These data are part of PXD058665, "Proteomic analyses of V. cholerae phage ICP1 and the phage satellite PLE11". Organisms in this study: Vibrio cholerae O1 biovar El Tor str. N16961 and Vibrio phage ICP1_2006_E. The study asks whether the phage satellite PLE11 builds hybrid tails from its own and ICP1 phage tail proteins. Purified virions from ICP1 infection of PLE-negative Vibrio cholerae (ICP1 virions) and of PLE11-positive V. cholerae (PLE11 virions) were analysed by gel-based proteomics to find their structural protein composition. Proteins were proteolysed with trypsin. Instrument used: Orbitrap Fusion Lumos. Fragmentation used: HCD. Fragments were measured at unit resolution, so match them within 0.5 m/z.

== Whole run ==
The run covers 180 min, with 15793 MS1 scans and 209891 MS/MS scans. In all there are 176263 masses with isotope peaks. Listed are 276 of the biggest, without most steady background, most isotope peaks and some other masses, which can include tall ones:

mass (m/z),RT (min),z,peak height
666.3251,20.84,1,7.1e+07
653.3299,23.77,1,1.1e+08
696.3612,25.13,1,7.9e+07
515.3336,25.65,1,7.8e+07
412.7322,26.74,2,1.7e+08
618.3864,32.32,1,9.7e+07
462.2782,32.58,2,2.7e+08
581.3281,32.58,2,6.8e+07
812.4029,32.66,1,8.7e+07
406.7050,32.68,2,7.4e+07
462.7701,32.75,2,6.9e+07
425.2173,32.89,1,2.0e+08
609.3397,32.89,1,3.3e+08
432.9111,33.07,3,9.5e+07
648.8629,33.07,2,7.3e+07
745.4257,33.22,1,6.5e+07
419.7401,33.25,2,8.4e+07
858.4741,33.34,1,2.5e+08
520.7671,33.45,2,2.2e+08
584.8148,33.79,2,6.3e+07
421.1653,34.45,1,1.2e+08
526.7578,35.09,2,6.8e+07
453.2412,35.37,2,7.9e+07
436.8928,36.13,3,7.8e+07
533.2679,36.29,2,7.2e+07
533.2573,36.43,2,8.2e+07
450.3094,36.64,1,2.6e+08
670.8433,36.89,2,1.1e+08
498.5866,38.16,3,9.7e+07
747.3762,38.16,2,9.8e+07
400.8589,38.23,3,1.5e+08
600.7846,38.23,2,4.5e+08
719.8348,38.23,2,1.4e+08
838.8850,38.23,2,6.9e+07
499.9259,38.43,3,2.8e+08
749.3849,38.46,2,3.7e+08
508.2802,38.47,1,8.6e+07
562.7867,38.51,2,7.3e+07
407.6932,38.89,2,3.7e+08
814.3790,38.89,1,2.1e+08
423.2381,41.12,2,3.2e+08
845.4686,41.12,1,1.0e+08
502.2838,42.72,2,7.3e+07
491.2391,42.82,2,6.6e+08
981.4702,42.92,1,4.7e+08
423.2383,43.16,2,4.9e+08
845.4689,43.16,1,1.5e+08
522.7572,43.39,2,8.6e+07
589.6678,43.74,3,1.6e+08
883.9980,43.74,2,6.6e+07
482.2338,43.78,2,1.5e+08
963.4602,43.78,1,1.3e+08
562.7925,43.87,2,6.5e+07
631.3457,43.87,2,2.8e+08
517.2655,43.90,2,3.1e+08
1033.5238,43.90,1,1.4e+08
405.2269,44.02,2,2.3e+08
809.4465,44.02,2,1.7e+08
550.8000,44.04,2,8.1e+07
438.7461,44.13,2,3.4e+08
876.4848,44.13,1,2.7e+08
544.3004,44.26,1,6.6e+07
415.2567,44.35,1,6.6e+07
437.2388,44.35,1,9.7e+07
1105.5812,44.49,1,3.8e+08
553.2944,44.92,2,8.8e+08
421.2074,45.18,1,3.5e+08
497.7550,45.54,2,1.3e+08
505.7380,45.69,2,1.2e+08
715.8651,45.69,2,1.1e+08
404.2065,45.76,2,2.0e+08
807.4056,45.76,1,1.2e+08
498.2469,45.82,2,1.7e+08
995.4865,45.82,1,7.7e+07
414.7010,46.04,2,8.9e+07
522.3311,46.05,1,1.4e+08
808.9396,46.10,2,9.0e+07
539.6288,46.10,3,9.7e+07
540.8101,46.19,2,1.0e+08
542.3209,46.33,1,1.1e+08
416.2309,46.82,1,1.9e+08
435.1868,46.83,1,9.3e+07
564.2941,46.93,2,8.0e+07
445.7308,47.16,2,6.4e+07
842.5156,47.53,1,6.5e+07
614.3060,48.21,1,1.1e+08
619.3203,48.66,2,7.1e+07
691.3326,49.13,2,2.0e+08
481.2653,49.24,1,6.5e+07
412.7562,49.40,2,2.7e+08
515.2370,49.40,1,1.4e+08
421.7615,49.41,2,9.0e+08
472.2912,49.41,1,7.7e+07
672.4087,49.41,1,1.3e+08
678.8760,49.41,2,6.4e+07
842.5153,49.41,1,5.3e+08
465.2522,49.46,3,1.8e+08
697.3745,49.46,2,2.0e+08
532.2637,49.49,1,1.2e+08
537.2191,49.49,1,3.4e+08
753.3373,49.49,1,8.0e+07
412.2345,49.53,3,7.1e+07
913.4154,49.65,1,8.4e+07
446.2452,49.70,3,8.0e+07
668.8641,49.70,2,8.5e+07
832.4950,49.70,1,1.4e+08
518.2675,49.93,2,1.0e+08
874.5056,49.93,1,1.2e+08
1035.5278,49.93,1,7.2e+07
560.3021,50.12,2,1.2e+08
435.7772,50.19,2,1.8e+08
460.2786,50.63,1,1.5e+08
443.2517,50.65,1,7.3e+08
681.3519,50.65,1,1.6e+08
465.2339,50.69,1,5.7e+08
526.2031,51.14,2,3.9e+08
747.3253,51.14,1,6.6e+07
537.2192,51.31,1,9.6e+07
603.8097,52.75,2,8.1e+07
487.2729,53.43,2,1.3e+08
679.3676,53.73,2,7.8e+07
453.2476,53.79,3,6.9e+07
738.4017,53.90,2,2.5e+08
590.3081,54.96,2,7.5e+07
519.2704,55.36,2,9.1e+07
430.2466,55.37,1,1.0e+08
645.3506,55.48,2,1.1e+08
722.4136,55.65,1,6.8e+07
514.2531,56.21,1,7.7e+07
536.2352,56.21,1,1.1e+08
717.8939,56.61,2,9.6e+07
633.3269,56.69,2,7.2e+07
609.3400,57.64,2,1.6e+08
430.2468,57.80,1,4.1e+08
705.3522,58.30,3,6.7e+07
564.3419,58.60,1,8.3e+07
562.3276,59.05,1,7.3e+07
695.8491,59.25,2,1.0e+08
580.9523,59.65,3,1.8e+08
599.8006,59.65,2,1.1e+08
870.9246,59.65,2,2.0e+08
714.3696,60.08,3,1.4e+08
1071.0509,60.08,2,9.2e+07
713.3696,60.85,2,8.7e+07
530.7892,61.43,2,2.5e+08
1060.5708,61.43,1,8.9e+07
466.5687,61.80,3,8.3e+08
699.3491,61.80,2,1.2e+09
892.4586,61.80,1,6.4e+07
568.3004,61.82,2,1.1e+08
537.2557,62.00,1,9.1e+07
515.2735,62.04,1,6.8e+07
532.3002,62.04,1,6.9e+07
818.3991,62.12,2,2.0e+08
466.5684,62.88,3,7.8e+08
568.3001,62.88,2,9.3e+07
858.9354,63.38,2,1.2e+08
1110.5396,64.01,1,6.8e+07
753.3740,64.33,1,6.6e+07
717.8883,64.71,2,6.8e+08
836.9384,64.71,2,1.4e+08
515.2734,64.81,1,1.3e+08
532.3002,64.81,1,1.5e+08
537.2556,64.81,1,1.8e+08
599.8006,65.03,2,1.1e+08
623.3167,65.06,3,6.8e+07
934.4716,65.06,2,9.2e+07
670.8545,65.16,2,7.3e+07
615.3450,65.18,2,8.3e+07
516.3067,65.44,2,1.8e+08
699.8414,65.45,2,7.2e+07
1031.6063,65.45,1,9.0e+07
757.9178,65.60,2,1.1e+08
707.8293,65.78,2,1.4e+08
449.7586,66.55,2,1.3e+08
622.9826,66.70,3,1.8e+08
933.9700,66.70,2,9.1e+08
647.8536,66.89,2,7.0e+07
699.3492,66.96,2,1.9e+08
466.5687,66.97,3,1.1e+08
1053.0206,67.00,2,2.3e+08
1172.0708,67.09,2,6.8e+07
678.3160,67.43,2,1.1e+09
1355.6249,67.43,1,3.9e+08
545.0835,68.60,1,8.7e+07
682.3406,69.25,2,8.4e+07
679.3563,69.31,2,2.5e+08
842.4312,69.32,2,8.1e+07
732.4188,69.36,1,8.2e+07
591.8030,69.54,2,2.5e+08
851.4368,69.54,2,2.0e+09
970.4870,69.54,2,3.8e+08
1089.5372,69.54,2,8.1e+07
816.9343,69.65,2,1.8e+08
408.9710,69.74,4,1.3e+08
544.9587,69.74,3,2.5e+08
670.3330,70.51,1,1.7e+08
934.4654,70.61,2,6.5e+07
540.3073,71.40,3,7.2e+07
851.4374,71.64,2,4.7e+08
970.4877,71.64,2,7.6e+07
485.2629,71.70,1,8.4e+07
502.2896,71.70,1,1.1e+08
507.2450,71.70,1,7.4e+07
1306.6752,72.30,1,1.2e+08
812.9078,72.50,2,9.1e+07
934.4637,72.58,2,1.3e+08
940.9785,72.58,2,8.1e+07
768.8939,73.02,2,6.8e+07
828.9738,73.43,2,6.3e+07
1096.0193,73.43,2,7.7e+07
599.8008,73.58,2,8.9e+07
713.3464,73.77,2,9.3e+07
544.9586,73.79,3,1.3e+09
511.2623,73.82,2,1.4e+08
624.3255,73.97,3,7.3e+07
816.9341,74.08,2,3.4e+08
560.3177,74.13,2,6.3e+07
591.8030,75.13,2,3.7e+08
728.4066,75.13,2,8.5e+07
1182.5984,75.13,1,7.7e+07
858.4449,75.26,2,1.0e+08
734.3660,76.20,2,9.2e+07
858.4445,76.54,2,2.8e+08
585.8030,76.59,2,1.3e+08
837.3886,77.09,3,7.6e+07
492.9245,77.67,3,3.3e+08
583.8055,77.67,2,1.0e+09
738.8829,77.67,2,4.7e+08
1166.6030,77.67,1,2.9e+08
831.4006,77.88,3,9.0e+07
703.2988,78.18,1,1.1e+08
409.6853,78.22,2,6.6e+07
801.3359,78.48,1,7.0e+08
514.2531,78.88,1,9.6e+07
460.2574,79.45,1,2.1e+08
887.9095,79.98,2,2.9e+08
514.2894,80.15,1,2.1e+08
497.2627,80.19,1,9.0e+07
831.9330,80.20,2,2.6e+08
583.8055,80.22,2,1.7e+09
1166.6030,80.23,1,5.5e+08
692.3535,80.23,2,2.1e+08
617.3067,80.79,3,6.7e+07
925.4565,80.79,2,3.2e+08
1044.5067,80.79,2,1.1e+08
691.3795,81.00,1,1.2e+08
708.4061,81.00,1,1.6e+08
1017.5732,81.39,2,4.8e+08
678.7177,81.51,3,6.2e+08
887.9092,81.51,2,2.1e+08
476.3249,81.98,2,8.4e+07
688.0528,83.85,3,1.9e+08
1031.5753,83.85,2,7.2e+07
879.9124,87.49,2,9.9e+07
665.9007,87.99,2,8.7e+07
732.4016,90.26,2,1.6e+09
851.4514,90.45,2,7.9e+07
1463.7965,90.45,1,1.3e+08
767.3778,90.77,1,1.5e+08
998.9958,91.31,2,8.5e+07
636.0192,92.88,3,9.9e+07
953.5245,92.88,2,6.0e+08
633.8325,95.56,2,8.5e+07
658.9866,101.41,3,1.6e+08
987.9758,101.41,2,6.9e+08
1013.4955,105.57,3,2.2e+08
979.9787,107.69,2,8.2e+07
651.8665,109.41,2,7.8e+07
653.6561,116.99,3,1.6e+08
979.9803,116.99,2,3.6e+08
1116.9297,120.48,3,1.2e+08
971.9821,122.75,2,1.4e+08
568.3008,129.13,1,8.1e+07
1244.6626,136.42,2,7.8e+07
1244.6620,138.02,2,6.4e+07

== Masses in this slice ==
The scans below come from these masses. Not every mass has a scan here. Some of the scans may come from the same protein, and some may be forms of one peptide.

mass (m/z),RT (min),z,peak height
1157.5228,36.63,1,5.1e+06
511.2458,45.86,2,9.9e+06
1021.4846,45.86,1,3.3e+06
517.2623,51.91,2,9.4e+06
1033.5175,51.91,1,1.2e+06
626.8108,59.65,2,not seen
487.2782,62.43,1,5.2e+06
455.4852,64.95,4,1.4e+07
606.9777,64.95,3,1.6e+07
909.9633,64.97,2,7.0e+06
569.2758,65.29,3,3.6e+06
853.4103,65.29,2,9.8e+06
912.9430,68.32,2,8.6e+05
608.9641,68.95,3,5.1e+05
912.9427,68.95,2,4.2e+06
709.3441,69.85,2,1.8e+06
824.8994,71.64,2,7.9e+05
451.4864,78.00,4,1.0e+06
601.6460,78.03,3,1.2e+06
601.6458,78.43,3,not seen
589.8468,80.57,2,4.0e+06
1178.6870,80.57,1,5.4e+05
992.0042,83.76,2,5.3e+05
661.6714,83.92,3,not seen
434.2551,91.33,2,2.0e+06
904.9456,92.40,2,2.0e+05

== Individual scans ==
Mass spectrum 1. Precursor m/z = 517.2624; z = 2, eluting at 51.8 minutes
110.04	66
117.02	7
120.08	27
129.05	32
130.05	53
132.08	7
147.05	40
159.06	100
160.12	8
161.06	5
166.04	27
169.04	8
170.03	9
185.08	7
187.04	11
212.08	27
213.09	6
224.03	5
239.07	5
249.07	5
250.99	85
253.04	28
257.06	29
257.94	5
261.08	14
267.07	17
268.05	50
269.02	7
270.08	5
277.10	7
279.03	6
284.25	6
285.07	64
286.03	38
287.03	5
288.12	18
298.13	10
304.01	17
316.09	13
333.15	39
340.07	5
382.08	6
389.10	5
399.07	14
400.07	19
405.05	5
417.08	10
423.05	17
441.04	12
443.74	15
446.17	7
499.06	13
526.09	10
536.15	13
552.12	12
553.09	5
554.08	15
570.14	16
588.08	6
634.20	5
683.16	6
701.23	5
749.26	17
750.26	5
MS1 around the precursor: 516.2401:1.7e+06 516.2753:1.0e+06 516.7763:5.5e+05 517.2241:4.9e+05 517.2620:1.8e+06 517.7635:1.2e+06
First choice: FHDSTLWK, probability 99%
Marked peaks:
- y1, 147.05
- y2, 333.15
- y3, 446.17
- y6, 749.26
- y7 2+, 443.74
- b2, 285.07
- b3, 400.07
- b5, 588.08
- b6, 701.23
- y1-H2O, 129.05
- y1-NH3, 130.05
- y2-NH3, 316.09
- b2-H2O, 267.07
- b3-H2O, 382.08
- b5-H2O, 570.14
- b6-H2O, 683.16
- a2, 257.06
- immonium H, 110.04
- immonium W, 159.06
- y6 iso1, 750.26

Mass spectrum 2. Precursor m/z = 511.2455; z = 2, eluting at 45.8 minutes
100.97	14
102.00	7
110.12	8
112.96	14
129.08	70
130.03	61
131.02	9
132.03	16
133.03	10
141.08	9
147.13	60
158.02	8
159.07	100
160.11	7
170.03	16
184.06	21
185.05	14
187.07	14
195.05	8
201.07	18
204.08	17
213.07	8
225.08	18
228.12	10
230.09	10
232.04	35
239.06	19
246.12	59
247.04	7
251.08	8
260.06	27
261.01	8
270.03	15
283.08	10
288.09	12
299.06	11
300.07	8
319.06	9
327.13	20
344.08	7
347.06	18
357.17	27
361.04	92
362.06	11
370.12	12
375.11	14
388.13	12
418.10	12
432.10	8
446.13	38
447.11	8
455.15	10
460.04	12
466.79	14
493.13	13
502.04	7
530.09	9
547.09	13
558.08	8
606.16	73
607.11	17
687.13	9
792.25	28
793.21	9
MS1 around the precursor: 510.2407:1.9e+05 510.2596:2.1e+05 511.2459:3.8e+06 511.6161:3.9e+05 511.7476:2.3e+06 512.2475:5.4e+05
First choice: AGTWC[+57.0215]AEVK, probability 99%
Marked peaks:
- y1, 147.13
- y2, 246.12
- y3, 375.11
- y4, 446.13
- y5, 606.16
- y6, 792.25
- b3, 230.09
- y2-H2O, 228.12
- b5-H2O, 558.08
- a2, 100.97
- b2 or y1-H2O, 129.08
- precursor-H2O 2+, 502.04
- immonium W, 159.07
- y5 iso1, 607.11
- y6 iso1, 793.21

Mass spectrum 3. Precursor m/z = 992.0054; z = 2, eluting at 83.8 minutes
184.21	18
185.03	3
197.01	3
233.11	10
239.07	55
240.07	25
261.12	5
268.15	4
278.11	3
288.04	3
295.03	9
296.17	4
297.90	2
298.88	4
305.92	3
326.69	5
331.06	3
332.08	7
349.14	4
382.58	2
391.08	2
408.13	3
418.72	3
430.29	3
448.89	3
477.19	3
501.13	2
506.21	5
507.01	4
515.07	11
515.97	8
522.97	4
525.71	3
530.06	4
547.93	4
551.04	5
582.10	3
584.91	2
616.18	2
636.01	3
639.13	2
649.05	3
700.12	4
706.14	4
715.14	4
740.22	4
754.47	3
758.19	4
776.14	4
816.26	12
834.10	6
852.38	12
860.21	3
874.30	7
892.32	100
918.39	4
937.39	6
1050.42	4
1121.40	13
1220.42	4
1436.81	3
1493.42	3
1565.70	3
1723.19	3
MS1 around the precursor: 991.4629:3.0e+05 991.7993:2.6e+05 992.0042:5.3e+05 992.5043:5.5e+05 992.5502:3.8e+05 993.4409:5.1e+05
First choice: M[+15.9949]LASAGDTVAIGTIQESFR, probability 90%
Marked peaks:
- y8, 937.39
- y9, 1050.42
- y9 2+, 525.71
- y10, 1121.40
- y13, 1436.81
- y18 2+, 918.39
- b2, 261.12
- b3, 332.08
- a2, 233.11

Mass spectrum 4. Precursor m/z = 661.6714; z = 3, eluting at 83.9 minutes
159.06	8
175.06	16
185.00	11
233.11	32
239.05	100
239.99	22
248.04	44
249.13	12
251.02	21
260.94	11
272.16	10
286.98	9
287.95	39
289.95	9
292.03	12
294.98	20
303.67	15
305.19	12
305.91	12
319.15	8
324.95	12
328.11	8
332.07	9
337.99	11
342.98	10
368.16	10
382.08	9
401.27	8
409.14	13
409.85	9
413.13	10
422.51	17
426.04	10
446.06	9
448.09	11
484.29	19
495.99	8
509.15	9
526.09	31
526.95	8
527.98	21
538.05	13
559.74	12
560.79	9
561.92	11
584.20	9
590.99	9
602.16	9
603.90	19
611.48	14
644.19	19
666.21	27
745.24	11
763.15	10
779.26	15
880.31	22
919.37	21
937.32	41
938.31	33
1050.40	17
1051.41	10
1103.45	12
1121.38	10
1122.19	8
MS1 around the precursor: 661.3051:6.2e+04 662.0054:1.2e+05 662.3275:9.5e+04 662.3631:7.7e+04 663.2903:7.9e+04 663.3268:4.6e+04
Same neutral mass as scan 3, at another charge and at about the same time. Shared peaks include scan 3's b2, b3, y8, y9, y9 2+ and y10.
First choice: M[+15.9949]LASAGDTVAIGTIQESFR, probability 99%
Marked peaks:
- y1, 175.06
- y3, 409.14
- y4, 538.05
- y5, 666.21
- y6, 779.26
- y7, 880.31
- y8, 937.32
- y9, 1050.40
- y9 2+, 526.09
- y10, 1121.38
- b2, 260.94
- b3, 332.07
- b8, 763.15
- b12, 1103.45
- y8-H2O, 919.37
- b4-H2O, 401.27
- b7-H2O, 644.19
- b8-H2O, 745.24
- a2, 233.11
- y9 iso1, 1051.41
- y10 iso1, 1122.19

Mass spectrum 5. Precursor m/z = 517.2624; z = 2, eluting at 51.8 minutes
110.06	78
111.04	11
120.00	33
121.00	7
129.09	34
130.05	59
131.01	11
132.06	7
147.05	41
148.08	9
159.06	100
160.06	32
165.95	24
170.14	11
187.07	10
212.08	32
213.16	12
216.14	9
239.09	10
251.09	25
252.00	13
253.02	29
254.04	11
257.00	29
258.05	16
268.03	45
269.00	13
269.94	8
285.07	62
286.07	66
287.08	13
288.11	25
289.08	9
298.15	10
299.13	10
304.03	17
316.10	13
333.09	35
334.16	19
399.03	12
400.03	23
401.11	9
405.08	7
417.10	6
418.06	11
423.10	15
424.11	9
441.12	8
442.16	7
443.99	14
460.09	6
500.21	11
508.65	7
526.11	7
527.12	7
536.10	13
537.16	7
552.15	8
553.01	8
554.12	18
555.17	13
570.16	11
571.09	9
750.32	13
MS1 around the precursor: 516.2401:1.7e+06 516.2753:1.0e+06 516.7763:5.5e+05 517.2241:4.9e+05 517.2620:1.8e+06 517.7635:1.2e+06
Same precursor as scan 1 and at about the same time. Shared peaks include that scan's b2, b3, y1 and y2.
First choice: FHDSTLWK, probability 90%
Marked peaks:
- y1, 147.05
- y2, 333.09
- b2, 285.07
- b3, 400.03
- y1-H2O, 129.09
- y2-NH3, 316.10
- b5-H2O, 570.16
- a2, 257.00
- immonium H, 110.06
- immonium W, 159.06

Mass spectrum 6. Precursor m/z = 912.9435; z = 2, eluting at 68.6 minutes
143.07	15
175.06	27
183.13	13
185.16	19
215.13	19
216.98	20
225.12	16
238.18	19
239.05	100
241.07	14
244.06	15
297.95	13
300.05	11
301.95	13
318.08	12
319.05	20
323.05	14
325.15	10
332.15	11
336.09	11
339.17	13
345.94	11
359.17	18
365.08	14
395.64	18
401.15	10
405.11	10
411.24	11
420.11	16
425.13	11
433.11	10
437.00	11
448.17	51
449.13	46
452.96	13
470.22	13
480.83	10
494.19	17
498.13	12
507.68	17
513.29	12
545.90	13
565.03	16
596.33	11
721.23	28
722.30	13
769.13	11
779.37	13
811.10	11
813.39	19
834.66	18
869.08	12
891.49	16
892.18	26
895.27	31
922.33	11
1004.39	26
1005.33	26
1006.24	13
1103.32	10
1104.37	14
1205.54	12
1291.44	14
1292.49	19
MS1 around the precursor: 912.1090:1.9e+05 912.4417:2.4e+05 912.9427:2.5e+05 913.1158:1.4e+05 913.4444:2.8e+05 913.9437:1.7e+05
First choice: GLSEM[+15.9949]STVLGLSADESGR, probability 98%
Marked peaks:
- y1, 175.06
- y3, 319.05
- y4, 448.17
- y7, 721.23
- y9, 891.49
- y10, 1004.39
- y11, 1103.32
- y13, 1291.44
- b11, 1104.37
- y2-NH3, 215.13
- a2, 143.07
- a4, 359.17

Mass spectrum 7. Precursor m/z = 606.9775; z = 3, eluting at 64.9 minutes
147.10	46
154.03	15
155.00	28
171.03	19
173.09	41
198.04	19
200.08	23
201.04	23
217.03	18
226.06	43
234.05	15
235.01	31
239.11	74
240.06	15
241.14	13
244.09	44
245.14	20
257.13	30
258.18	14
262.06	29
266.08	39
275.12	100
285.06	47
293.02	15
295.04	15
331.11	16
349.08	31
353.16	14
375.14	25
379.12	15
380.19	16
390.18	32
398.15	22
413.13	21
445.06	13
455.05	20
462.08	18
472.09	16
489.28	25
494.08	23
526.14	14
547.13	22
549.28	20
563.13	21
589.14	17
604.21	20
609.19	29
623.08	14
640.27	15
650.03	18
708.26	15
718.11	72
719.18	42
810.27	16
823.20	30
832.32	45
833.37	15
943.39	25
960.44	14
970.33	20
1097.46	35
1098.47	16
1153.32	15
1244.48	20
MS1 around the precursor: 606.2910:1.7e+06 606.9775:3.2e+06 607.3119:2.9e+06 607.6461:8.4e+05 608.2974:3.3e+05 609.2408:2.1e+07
First choice: LSM[+15.9949]NLFHQIDDVDKK, probability 99%
Marked peaks:
- y1, 147.10
- y2, 275.12
- y3, 390.18
- y4, 489.28
- y5, 604.21
- y7, 832.32
- y8, 960.44
- y9, 1097.46
- y9 2+, 549.28
- y10, 1244.48
- y10 2+, 623.08
- y13 2+, 810.27
- b2, 201.04
- b4, 462.08
- b8 2+, 494.08
- y2-H2O, 257.13
- y8-NH3, 943.39
- b4-NH3, 445.06
- a2, 173.09
- y7 iso1, 833.37
- y9 iso1, 1098.47

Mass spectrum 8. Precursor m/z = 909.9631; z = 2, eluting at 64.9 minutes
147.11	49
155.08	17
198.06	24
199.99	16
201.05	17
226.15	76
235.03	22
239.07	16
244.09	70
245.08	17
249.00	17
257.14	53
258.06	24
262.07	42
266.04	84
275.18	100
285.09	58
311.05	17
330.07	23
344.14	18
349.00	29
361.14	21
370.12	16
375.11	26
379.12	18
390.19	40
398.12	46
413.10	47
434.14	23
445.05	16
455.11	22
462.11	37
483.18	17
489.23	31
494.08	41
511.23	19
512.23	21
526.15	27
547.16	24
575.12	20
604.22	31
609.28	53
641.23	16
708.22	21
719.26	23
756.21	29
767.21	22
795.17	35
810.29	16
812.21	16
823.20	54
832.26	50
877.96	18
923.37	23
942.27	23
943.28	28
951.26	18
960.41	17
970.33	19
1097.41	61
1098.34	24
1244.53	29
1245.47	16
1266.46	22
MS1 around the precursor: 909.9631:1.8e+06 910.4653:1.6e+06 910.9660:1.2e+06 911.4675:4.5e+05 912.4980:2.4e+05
The same neutral mass as scan 7, at another charge and at about the same time. Recurring here: scan 7's y2, y3, y4, y5, y7, y8, y9 and y10.
First choice: LSM[+15.9949]NLFHQIDDVDKK, probability 99%
Marked peaks:
- y1, 147.11
- y2, 275.18
- y3, 390.19
- y4, 489.23
- y5, 604.22
- y6, 719.26
- y7, 832.26
- y8, 960.41
- y9, 1097.41
- y10, 1244.53
- b2, 201.05
- b4, 462.11
- b5, 575.12
- y2-H2O, 257.14
- b3-H2O, 330.07
- b4-NH3, 445.05
- b8-NH3, 970.33
- a4, 434.14
- a5, 547.16
- y9 iso1, 1098.34
- y10 iso1, 1245.47

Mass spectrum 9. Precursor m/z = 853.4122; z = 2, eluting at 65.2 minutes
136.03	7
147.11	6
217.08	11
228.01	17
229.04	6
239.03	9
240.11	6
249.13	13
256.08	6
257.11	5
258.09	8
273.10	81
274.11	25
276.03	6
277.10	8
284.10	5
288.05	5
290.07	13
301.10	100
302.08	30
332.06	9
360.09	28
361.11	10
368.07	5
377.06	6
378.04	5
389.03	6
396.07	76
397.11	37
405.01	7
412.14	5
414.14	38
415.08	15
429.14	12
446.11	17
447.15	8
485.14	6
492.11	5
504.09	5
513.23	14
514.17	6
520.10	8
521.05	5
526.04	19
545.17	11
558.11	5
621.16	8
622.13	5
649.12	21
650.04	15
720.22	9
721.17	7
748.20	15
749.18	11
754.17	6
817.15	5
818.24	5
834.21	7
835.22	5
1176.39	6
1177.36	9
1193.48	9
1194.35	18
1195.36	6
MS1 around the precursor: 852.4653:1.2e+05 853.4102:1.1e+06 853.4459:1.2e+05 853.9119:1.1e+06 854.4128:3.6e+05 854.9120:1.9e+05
First choice: HYIVPFDC[+57.0215]EVNGQK, probability 99%
Marked peaks:
- y1, 147.11
- y3, 332.06
- y4, 446.11
- y5, 545.17
- y7, 834.21
- y10, 1193.48
- b2, 301.10
- b3, 414.14
- b4, 513.23
- y2-NH3, 258.09
- y4-NH3, 429.14
- y10-NH3, 1176.39
- b3-H2O, 396.07
- a2, 273.10
- a4, 485.14
- immonium Y, 136.03
- b3 iso1, 415.08
- b4 iso1, 514.17

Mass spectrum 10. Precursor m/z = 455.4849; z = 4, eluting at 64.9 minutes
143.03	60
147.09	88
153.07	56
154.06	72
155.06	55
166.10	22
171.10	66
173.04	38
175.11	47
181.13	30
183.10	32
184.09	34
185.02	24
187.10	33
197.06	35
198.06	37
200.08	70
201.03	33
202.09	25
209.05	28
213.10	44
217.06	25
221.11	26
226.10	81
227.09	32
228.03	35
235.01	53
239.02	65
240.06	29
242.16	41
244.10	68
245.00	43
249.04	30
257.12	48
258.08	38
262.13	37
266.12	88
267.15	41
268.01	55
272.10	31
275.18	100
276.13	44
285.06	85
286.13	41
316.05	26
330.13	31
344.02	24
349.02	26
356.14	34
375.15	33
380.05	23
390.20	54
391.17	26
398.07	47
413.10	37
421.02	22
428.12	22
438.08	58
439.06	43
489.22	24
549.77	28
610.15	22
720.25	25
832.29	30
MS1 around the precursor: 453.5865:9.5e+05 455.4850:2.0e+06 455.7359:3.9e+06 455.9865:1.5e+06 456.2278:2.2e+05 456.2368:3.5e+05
Same neutral mass as scan 7, in a different charge state and at about the same time. Shared peaks include scan 7's y1, y2, y3, y4, y7 and y9 2+.
First choice: LSM[+15.9949]NLFHQIDDVDKK, probability 99%
Marked peaks:
- y1, 147.09
- y2, 275.18
- y3, 390.20
- y4, 489.22
- y7, 832.29
- y9 2+, 549.77
- a2, 173.04

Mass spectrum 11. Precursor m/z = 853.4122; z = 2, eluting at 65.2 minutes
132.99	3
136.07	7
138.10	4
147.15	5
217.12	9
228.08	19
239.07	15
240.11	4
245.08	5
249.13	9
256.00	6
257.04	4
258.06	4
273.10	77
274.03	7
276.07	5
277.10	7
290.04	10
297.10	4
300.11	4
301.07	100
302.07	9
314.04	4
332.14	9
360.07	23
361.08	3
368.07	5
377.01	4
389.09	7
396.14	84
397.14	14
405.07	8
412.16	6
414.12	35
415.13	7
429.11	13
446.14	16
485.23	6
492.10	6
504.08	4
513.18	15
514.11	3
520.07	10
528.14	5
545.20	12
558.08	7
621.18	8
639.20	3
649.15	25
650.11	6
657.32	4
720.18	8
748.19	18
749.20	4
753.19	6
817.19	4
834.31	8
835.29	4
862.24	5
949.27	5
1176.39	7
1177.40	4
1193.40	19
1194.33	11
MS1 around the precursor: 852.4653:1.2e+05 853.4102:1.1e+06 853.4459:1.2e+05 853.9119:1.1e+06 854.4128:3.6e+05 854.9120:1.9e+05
Same precursor as scan 9 and at about the same time. Shared peaks include that scan's b3, b4, y1, y3, y4, y5, y7 and y10.
First choice: HYIVPFDC[+57.0215]EVNGQK, probability 99%
Marked peaks:
- y1, 147.15
- y3, 332.14
- y4, 446.14
- y5, 545.20
- y7, 834.31
- y8, 949.27
- y10, 1193.40
- b2, 301.07
- b3, 414.12
- b4, 513.18
- y3-H2O, 314.04
- y4-NH3, 429.11
- y5-NH3, 528.14
- y6-NH3, 657.32
- y7-NH3, 817.19
- y10-NH3, 1176.39
- b3-H2O, 396.14
- a2, 273.10
- a4, 485.23
- immonium Y, 136.07
- b3-H2O iso1, 397.14
- b3 iso1, 415.13
- b4 iso1, 514.11
- y7 iso1, 835.29
- y10-NH3 iso1, 1177.40
- y10 iso1, 1194.33

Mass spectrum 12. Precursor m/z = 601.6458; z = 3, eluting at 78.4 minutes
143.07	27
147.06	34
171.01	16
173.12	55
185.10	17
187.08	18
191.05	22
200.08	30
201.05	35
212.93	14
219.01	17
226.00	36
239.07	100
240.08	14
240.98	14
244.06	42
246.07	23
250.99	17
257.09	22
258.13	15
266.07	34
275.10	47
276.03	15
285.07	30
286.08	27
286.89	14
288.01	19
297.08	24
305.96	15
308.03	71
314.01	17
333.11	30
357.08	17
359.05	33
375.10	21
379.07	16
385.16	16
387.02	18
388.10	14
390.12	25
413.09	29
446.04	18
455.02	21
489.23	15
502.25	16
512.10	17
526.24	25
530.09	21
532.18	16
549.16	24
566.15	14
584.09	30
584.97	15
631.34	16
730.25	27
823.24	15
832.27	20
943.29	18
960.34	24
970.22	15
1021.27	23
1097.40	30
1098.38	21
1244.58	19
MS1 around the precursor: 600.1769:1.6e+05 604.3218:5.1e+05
Compared with scan 10, this peptide measures about 15.99 Da lighter. Recurring here: that scan's y1, y2, y3, y4 and y7.
First choice: LSMNLFHQIDDVDKK, probability 99%
Marked peaks:
- y1, 147.06
- y2, 275.10
- y3, 390.12
- y4, 489.23
- y7, 832.27
- y8, 960.34
- y9, 1097.40
- y9 2+, 549.16
- y10, 1244.58
- b2, 201.05
- b4, 446.04
- y2-H2O, 257.09
- b3-H2O, 314.01
- b7-H2O 2+, 413.09
- a2, 173.12
- y9 iso1, 1098.38

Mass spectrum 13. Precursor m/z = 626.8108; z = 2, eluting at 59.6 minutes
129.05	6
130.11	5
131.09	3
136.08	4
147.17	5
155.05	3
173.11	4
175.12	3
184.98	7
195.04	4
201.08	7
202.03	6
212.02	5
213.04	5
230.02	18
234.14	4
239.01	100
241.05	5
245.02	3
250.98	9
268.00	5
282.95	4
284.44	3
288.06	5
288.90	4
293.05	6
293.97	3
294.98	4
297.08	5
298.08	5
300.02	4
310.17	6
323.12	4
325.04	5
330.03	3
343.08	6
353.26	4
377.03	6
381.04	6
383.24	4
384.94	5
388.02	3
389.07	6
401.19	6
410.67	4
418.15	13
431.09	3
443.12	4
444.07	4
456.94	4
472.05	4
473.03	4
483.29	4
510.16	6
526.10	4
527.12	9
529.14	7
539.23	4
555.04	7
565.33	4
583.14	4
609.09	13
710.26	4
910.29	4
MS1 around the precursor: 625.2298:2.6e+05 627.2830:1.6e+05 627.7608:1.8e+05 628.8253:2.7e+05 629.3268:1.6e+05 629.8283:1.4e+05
First choice: DNLSLAEQ[+0.9840]AYK, probability 98%
Marked peaks:
- y1, 147.17
- y2, 310.17
- y4, 510.16
- y6, 710.26
- b2, 230.02
- b3, 343.08
- y1-H2O, 129.05
- y2-NH3, 293.05
- b2-H2O, 212.02
- b2-NH3, 213.04
- b3-H2O, 325.04
- b5-NH3, 526.10
- immonium Y, 136.08

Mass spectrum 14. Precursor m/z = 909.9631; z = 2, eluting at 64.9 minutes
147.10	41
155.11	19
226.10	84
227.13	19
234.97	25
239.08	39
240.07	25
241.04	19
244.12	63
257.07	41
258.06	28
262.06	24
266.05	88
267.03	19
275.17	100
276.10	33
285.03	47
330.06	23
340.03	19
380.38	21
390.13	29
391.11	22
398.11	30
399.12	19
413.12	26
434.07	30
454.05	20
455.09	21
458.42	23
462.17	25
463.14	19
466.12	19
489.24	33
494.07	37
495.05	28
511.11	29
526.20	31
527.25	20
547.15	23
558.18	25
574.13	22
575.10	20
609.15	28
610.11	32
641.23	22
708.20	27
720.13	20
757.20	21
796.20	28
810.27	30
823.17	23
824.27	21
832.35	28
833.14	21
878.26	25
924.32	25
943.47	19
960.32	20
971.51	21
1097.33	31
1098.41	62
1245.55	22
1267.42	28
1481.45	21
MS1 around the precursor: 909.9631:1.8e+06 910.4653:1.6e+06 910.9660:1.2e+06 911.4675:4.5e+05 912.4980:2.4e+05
The same precursor as scan 8 and at about the same time. The peaks in common include scan 8's b4, y1, y2, y3, y4, y7, y8 and y9.
First choice: LSM[+15.9949]NLFHQIDDVDKK, probability 99%
Marked peaks:
- y1, 147.10
- y2, 275.17
- y3, 390.13
- y4, 489.24
- y7, 832.35
- y8, 960.32
- y9, 1097.33
- b4, 462.17
- y2-H2O, 257.07
- b3-H2O, 330.06
- b5-NH3, 558.18
- a4, 434.07
- a5, 547.15

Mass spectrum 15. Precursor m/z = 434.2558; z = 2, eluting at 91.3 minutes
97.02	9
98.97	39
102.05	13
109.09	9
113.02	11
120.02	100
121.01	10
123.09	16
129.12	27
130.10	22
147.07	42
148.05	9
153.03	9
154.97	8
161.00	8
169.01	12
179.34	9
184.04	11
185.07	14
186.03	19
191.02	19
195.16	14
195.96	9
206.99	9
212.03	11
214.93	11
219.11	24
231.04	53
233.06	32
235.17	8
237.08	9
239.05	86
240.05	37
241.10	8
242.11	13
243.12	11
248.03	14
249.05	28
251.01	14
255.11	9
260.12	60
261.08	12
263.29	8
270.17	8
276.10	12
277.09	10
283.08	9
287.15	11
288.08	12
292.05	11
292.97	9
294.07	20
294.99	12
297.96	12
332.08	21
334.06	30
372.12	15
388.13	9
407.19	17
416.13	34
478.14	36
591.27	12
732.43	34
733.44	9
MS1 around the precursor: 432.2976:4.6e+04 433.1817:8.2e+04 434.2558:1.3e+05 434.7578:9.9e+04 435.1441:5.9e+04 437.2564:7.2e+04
First choice: EFLAFLK, probability 99%
Marked peaks:
- y1, 147.07
- y2, 260.12
- y3, 407.19
- y4, 478.14
- y5, 591.27
- y1-H2O, 129.12
- y2-H2O, 242.11
- b3-H2O, 372.12
- a1, 102.05
- a2, 249.05
- immonium F, 120.02

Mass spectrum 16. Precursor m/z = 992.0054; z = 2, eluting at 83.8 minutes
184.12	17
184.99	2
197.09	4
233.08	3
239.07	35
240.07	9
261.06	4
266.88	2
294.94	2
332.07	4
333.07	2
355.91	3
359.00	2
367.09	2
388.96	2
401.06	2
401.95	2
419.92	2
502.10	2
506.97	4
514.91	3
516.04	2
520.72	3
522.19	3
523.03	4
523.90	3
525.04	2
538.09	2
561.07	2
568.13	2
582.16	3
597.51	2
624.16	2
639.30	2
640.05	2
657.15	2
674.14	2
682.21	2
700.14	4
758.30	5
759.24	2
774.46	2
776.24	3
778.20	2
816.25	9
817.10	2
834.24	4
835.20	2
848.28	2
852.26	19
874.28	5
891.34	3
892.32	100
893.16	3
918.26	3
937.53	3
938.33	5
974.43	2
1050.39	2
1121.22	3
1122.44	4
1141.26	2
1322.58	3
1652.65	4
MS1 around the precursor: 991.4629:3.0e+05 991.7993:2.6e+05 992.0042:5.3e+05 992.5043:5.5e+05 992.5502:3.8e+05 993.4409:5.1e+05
Same precursor as scan 3 and at about the same time. Shared peaks include that scan's b2, b3 and y8.
First choice: M[+15.9949]LASAGDTVAIGTIQESFR, probability 90%
Marked peaks:
- y4, 538.09
- y8, 937.53
- b2, 261.06
- b3, 332.07
- a2, 233.08

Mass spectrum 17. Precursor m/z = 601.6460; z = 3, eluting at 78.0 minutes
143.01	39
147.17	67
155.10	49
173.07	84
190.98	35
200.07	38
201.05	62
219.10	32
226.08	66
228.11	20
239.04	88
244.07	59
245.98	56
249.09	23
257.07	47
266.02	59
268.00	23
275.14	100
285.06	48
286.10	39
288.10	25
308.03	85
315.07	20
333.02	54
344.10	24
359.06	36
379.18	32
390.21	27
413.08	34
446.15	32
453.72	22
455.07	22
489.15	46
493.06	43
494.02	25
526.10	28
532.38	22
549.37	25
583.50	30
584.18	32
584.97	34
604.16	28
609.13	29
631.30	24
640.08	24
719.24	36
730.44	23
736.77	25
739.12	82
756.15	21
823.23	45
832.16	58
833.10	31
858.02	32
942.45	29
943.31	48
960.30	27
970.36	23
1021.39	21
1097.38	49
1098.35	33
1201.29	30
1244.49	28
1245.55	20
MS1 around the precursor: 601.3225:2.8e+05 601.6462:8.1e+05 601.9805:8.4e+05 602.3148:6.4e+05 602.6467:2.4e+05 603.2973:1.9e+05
Same precursor as scan 12 and at about the same time. Recurring here: that scan's y2, y3, y4, y7, y8, y9, y9 2+ and y10.
First choice: LSMNLFHQIDDVDKK, probability 99%
Marked peaks:
- y1, 147.17
- y2, 275.14
- y3, 390.21
- y4, 489.15
- y5, 604.16
- y6, 719.24
- y7, 832.16
- y8, 960.30
- y9, 1097.38
- y9 2+, 549.37
- y10, 1244.49
- y12 2+, 736.77
- b2, 201.05
- b4, 446.15
- y2-H2O, 257.07
- a2, 173.07
- b13-H2O 2+ or b13-NH3 2+, 756.15
- y7 iso1, 833.10
- y9 iso1, 1098.35
- y10 iso1, 1245.55

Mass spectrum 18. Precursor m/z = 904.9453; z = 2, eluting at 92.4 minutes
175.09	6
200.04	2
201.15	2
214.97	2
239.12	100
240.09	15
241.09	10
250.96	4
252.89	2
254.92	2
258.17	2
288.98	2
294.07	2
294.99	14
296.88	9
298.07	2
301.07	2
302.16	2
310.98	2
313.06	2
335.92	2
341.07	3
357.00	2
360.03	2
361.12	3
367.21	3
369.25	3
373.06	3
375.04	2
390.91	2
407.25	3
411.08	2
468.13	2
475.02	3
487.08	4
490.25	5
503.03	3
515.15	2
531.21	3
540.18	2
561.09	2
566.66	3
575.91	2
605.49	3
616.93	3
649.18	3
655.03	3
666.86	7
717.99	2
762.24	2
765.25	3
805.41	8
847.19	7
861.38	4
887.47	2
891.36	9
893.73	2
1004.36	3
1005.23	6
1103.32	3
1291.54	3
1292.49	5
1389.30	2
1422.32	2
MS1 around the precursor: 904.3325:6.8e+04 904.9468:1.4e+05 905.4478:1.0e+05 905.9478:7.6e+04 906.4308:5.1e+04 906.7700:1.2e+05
Against scan 6, the neutral mass is about 16.00 Da lighter. The peaks in common include that scan's y1, y9, y10 and y13.
First choice: GLSEMSTVLGLSADESGR, probability 90%
Marked peaks:
- y1, 175.09
- y9, 891.36
- y10, 1004.36
- y13, 1291.54
- b3, 258.17
- b8, 805.41
- y2-NH3, 214.97
- y3-H2O, 301.07
- b4-H2O, 369.25
- a5, 490.25

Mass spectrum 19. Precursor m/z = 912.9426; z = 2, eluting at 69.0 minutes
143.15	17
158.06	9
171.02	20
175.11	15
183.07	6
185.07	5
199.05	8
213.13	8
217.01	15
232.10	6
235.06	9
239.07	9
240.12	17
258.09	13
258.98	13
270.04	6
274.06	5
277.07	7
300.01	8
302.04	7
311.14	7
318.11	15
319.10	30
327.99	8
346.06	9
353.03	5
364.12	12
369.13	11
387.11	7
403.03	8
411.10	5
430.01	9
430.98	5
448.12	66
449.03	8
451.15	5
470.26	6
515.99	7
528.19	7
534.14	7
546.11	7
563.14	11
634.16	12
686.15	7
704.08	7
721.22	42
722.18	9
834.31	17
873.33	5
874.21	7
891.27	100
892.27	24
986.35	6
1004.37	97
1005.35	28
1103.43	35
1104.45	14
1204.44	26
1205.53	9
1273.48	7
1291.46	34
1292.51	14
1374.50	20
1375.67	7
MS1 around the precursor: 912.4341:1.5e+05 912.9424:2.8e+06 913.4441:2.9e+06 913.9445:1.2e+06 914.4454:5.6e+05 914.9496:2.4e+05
The same precursor as scan 6 and at about the same time. The peaks in common include scan 6's y1, y3, y4, y7, y9, y10, y11 and y13.
First choice: GLSEM[+15.9949]STVLGLSADESGR, probability 99%
Marked peaks:
- y1, 175.11
- y2, 232.10
- y3, 319.10
- y4, 448.12
- y5, 563.14
- y6, 634.16
- y7, 721.22
- y8, 834.31
- y9, 891.27
- y10, 1004.37
- y11, 1103.43
- y12, 1204.44
- y13, 1291.46
- b2, 171.02
- b3, 258.09
- b4, 387.11
- b5, 534.14
- b7, 722.18
- y1-NH3, 158.06
- y3-NH3, 302.04
- y4-H2O, 430.01
- y5-NH3, 546.11
- y9-H2O, 873.33
- y9-NH3, 874.21
- y10-H2O, 986.35
- y13-H2O, 1273.48
- b3-H2O, 240.12
- b4-H2O, 369.13
- b5-H2O, 515.99
- a2, 143.15
- y4 iso1, 449.03
- y9 iso1, 892.27
- y10 iso1, 1005.35
- y12 iso1, 1205.53
- y13 iso1, 1292.51

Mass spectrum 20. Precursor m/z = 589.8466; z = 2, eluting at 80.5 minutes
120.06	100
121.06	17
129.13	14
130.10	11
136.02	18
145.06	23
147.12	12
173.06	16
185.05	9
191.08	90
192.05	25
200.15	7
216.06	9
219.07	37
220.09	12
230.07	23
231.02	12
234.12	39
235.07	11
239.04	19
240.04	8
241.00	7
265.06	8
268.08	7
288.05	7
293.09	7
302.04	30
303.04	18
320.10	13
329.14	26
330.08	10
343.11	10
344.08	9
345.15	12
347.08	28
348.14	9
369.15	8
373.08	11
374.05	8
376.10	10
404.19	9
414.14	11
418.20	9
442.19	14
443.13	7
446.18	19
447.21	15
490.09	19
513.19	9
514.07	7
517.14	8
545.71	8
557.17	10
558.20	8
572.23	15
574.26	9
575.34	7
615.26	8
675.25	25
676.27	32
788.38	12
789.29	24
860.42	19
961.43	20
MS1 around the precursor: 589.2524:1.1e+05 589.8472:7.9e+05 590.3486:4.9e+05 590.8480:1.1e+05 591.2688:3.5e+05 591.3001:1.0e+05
First choice: AFTALTQVLSK, probability 99%
Marked peaks:
- y1, 147.12
- y2, 234.12
- y3, 347.08
- y4, 446.18
- y5, 574.26
- y6, 675.25
- y7, 788.38
- b2, 219.07
- b3, 320.10
- y2-H2O, 216.06
- b3-H2O, 302.04
- b4-H2O, 373.08
- a2, 191.08
- y3-H2O or y6-H2O 2+, 329.14
- immonium F, 120.06

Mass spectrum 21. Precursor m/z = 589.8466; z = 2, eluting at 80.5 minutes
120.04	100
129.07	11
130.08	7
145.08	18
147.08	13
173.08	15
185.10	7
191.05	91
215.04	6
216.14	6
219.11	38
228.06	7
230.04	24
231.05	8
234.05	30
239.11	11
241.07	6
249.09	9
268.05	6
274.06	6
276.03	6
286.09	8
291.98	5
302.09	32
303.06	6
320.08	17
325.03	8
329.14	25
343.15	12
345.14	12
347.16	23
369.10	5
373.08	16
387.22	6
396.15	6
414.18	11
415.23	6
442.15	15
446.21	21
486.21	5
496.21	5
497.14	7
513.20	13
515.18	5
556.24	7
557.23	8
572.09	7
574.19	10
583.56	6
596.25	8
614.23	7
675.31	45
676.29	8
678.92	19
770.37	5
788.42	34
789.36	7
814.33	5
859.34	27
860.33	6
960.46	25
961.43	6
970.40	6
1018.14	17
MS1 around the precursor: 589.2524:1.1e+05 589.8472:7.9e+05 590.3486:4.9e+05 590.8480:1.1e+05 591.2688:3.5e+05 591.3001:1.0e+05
The same precursor as scan 20 and at about the same time. Recurring here: scan 20's b3, y1, y2, y3, y4, y5, y6 and y7.
First choice: AFTALTQVLSK, probability 99%
Marked peaks:
- y1, 147.08
- y2, 234.05
- y3, 347.16
- y4, 446.21
- y5, 574.19
- y6, 675.31
- y7, 788.42
- y8, 859.34
- y9, 960.46
- b2, 219.11
- b3, 320.08
- y1-H2O, 129.07
- y2-H2O, 216.14
- y5-H2O, 556.24
- y5-NH3, 557.23
- y7-H2O, 770.37
- b3-H2O, 302.09
- b4-H2O, 373.08
- b5-H2O, 486.21
- b8-H2O, 814.33
- a2, 191.05
- y3-H2O or y6-H2O 2+, 329.14
- immonium F, 120.04
- y6 iso1, 676.29
- y7 iso1, 789.36
- y8 iso1, 860.33
- y9 iso1, 961.43

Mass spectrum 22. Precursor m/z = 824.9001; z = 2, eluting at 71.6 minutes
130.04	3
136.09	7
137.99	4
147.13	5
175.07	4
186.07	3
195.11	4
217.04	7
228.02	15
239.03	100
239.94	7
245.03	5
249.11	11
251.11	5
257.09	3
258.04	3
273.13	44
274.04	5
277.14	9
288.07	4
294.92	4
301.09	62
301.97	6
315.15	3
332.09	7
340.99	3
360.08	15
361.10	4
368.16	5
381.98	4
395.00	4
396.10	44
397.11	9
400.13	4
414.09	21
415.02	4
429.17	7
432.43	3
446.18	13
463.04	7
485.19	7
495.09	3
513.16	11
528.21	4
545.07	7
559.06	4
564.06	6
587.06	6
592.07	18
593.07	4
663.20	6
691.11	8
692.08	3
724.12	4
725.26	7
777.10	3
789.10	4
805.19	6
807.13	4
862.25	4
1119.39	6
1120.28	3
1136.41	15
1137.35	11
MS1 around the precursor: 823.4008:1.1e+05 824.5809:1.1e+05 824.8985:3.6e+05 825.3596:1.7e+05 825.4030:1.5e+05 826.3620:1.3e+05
Compared with scan 9, the neutral mass is about 57.02 Da lighter. Recurring here: scan 9's b2, b3, b4, y1, y3, y4 and y5. Moved by the same mass: that scan's y10 to 1136.41.
First choice: HYIVPFDCEVNGQK, probability 99%
Marked peaks:
- y1, 147.13
- y3, 332.09
- y4, 446.18
- y5, 545.07
- y10, 1136.41
- b2, 301.09
- b3, 414.09
- b4, 513.16
- y1-NH3, 130.04
- y2-H2O, 257.09
- y2-NH3, 258.04
- y3-NH3, 315.15
- y4-NH3, 429.17
- y5-NH3, 528.21
- y10-NH3, 1119.39
- b3-H2O, 396.10
- b4-H2O, 495.09
- a2, 273.13
- a4, 485.19
- immonium Y, 136.09
- b3-H2O iso1, 397.11
- b3 iso1, 415.02
- y10-NH3 iso1, 1120.28
- y10 iso1, 1137.35

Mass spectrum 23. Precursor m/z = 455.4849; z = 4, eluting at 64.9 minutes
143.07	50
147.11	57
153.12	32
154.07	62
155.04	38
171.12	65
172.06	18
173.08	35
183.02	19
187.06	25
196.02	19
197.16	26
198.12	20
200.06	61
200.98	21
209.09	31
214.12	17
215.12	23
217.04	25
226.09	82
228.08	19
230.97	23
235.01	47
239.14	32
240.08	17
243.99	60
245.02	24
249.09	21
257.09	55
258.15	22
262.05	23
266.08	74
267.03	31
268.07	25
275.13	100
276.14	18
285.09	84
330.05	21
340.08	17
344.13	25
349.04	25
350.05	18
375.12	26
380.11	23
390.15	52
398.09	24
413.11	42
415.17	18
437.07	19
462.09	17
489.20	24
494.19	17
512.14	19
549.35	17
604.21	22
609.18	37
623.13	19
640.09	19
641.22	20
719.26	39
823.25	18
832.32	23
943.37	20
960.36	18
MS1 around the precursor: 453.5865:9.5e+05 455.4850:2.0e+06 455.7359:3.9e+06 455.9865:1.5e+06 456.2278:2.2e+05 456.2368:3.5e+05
Same precursor as scan 10 and at about the same time. Shared peaks include scan 10's y1, y2, y3, y4, y7 and y9 2+.
First choice: LSM[+15.9949]NLFHQIDDVDKK, probability 99%
Marked peaks:
- y1, 147.11
- y2, 275.13
- y3, 390.15
- y4, 489.20
- y5, 604.21
- y6, 719.26
- y7, 832.32
- y8, 960.36
- y9 2+, 549.35
- y10 2+, 623.13
- b4, 462.09
- b8 2+, 494.19
- y2-H2O, 257.09
- b2-H2O, 183.02
- b3-H2O, 330.05
- a2, 173.08

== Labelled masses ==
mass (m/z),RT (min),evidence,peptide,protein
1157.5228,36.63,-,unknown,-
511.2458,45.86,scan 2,AGTWC[+57.0215]AEVK,ORF125
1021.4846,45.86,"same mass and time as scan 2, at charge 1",AGTWC[+57.0215]AEVK,ORF125
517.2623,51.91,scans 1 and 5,FHDSTLWK,ORF125
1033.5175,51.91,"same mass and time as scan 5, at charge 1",FHDSTLWK,ORF125
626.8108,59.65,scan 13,DNLSLAEQ[+0.9840]AYK,ORF81
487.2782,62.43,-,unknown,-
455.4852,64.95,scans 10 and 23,LSM[+15.9949]NLFHQIDDVDKK,ORF125
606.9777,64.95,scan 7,LSM[+15.9949]NLFHQIDDVDKK,ORF125
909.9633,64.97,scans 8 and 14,LSM[+15.9949]NLFHQIDDVDKK,ORF125
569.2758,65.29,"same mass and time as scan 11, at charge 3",HYIVPFDC[+57.0215]EVNGQK,ORF125
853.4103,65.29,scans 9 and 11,HYIVPFDC[+57.0215]EVNGQK,ORF125
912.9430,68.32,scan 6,GLSEM[+15.9949]STVLGLSADESGR,ORF81
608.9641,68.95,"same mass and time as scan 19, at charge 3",GLSEM[+15.9949]STVLGLSADESGR,ORF81
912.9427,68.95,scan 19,GLSEM[+15.9949]STVLGLSADESGR,ORF81
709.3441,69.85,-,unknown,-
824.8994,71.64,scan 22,HYIVPFDCEVNGQK,ORF125
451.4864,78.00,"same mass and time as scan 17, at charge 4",LSMNLFHQIDDVDKK,ORF125
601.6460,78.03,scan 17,LSMNLFHQIDDVDKK,ORF125
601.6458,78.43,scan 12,LSMNLFHQIDDVDKK,ORF125
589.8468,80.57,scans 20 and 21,AFTALTQVLSK,ORF81
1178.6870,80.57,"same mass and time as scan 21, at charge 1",AFTALTQVLSK,ORF81
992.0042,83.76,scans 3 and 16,M[+15.9949]LASAGDTVAIGTIQESFR,ORF81
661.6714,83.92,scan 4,M[+15.9949]LASAGDTVAIGTIQESFR,ORF81
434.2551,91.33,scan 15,EFLAFLK,ORF125
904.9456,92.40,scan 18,GLSEMSTVLGLSADESGR,ORF81

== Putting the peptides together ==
- Scans 1, 2, 5, 7, 8, 9, 10, 11, 12, 14, 15, 17, 22 and 23: 5 peptides of Uncharacterized protein ORF125 (ORF125, F1D1E8, Vibrio phage ICP1). These scans cover residues 4-10, 86-100, 107-120 and 123-139 of its 278 residues.
- Scans 3, 4, 6, 13, 16, 18, 19, 20 and 21: 4 peptides of Uncharacterized protein ORF81 (ORF81, F1D1A3, Vibrio phage ICP1). These scans cover residues 157-167 and 290-337 of its 342 residues.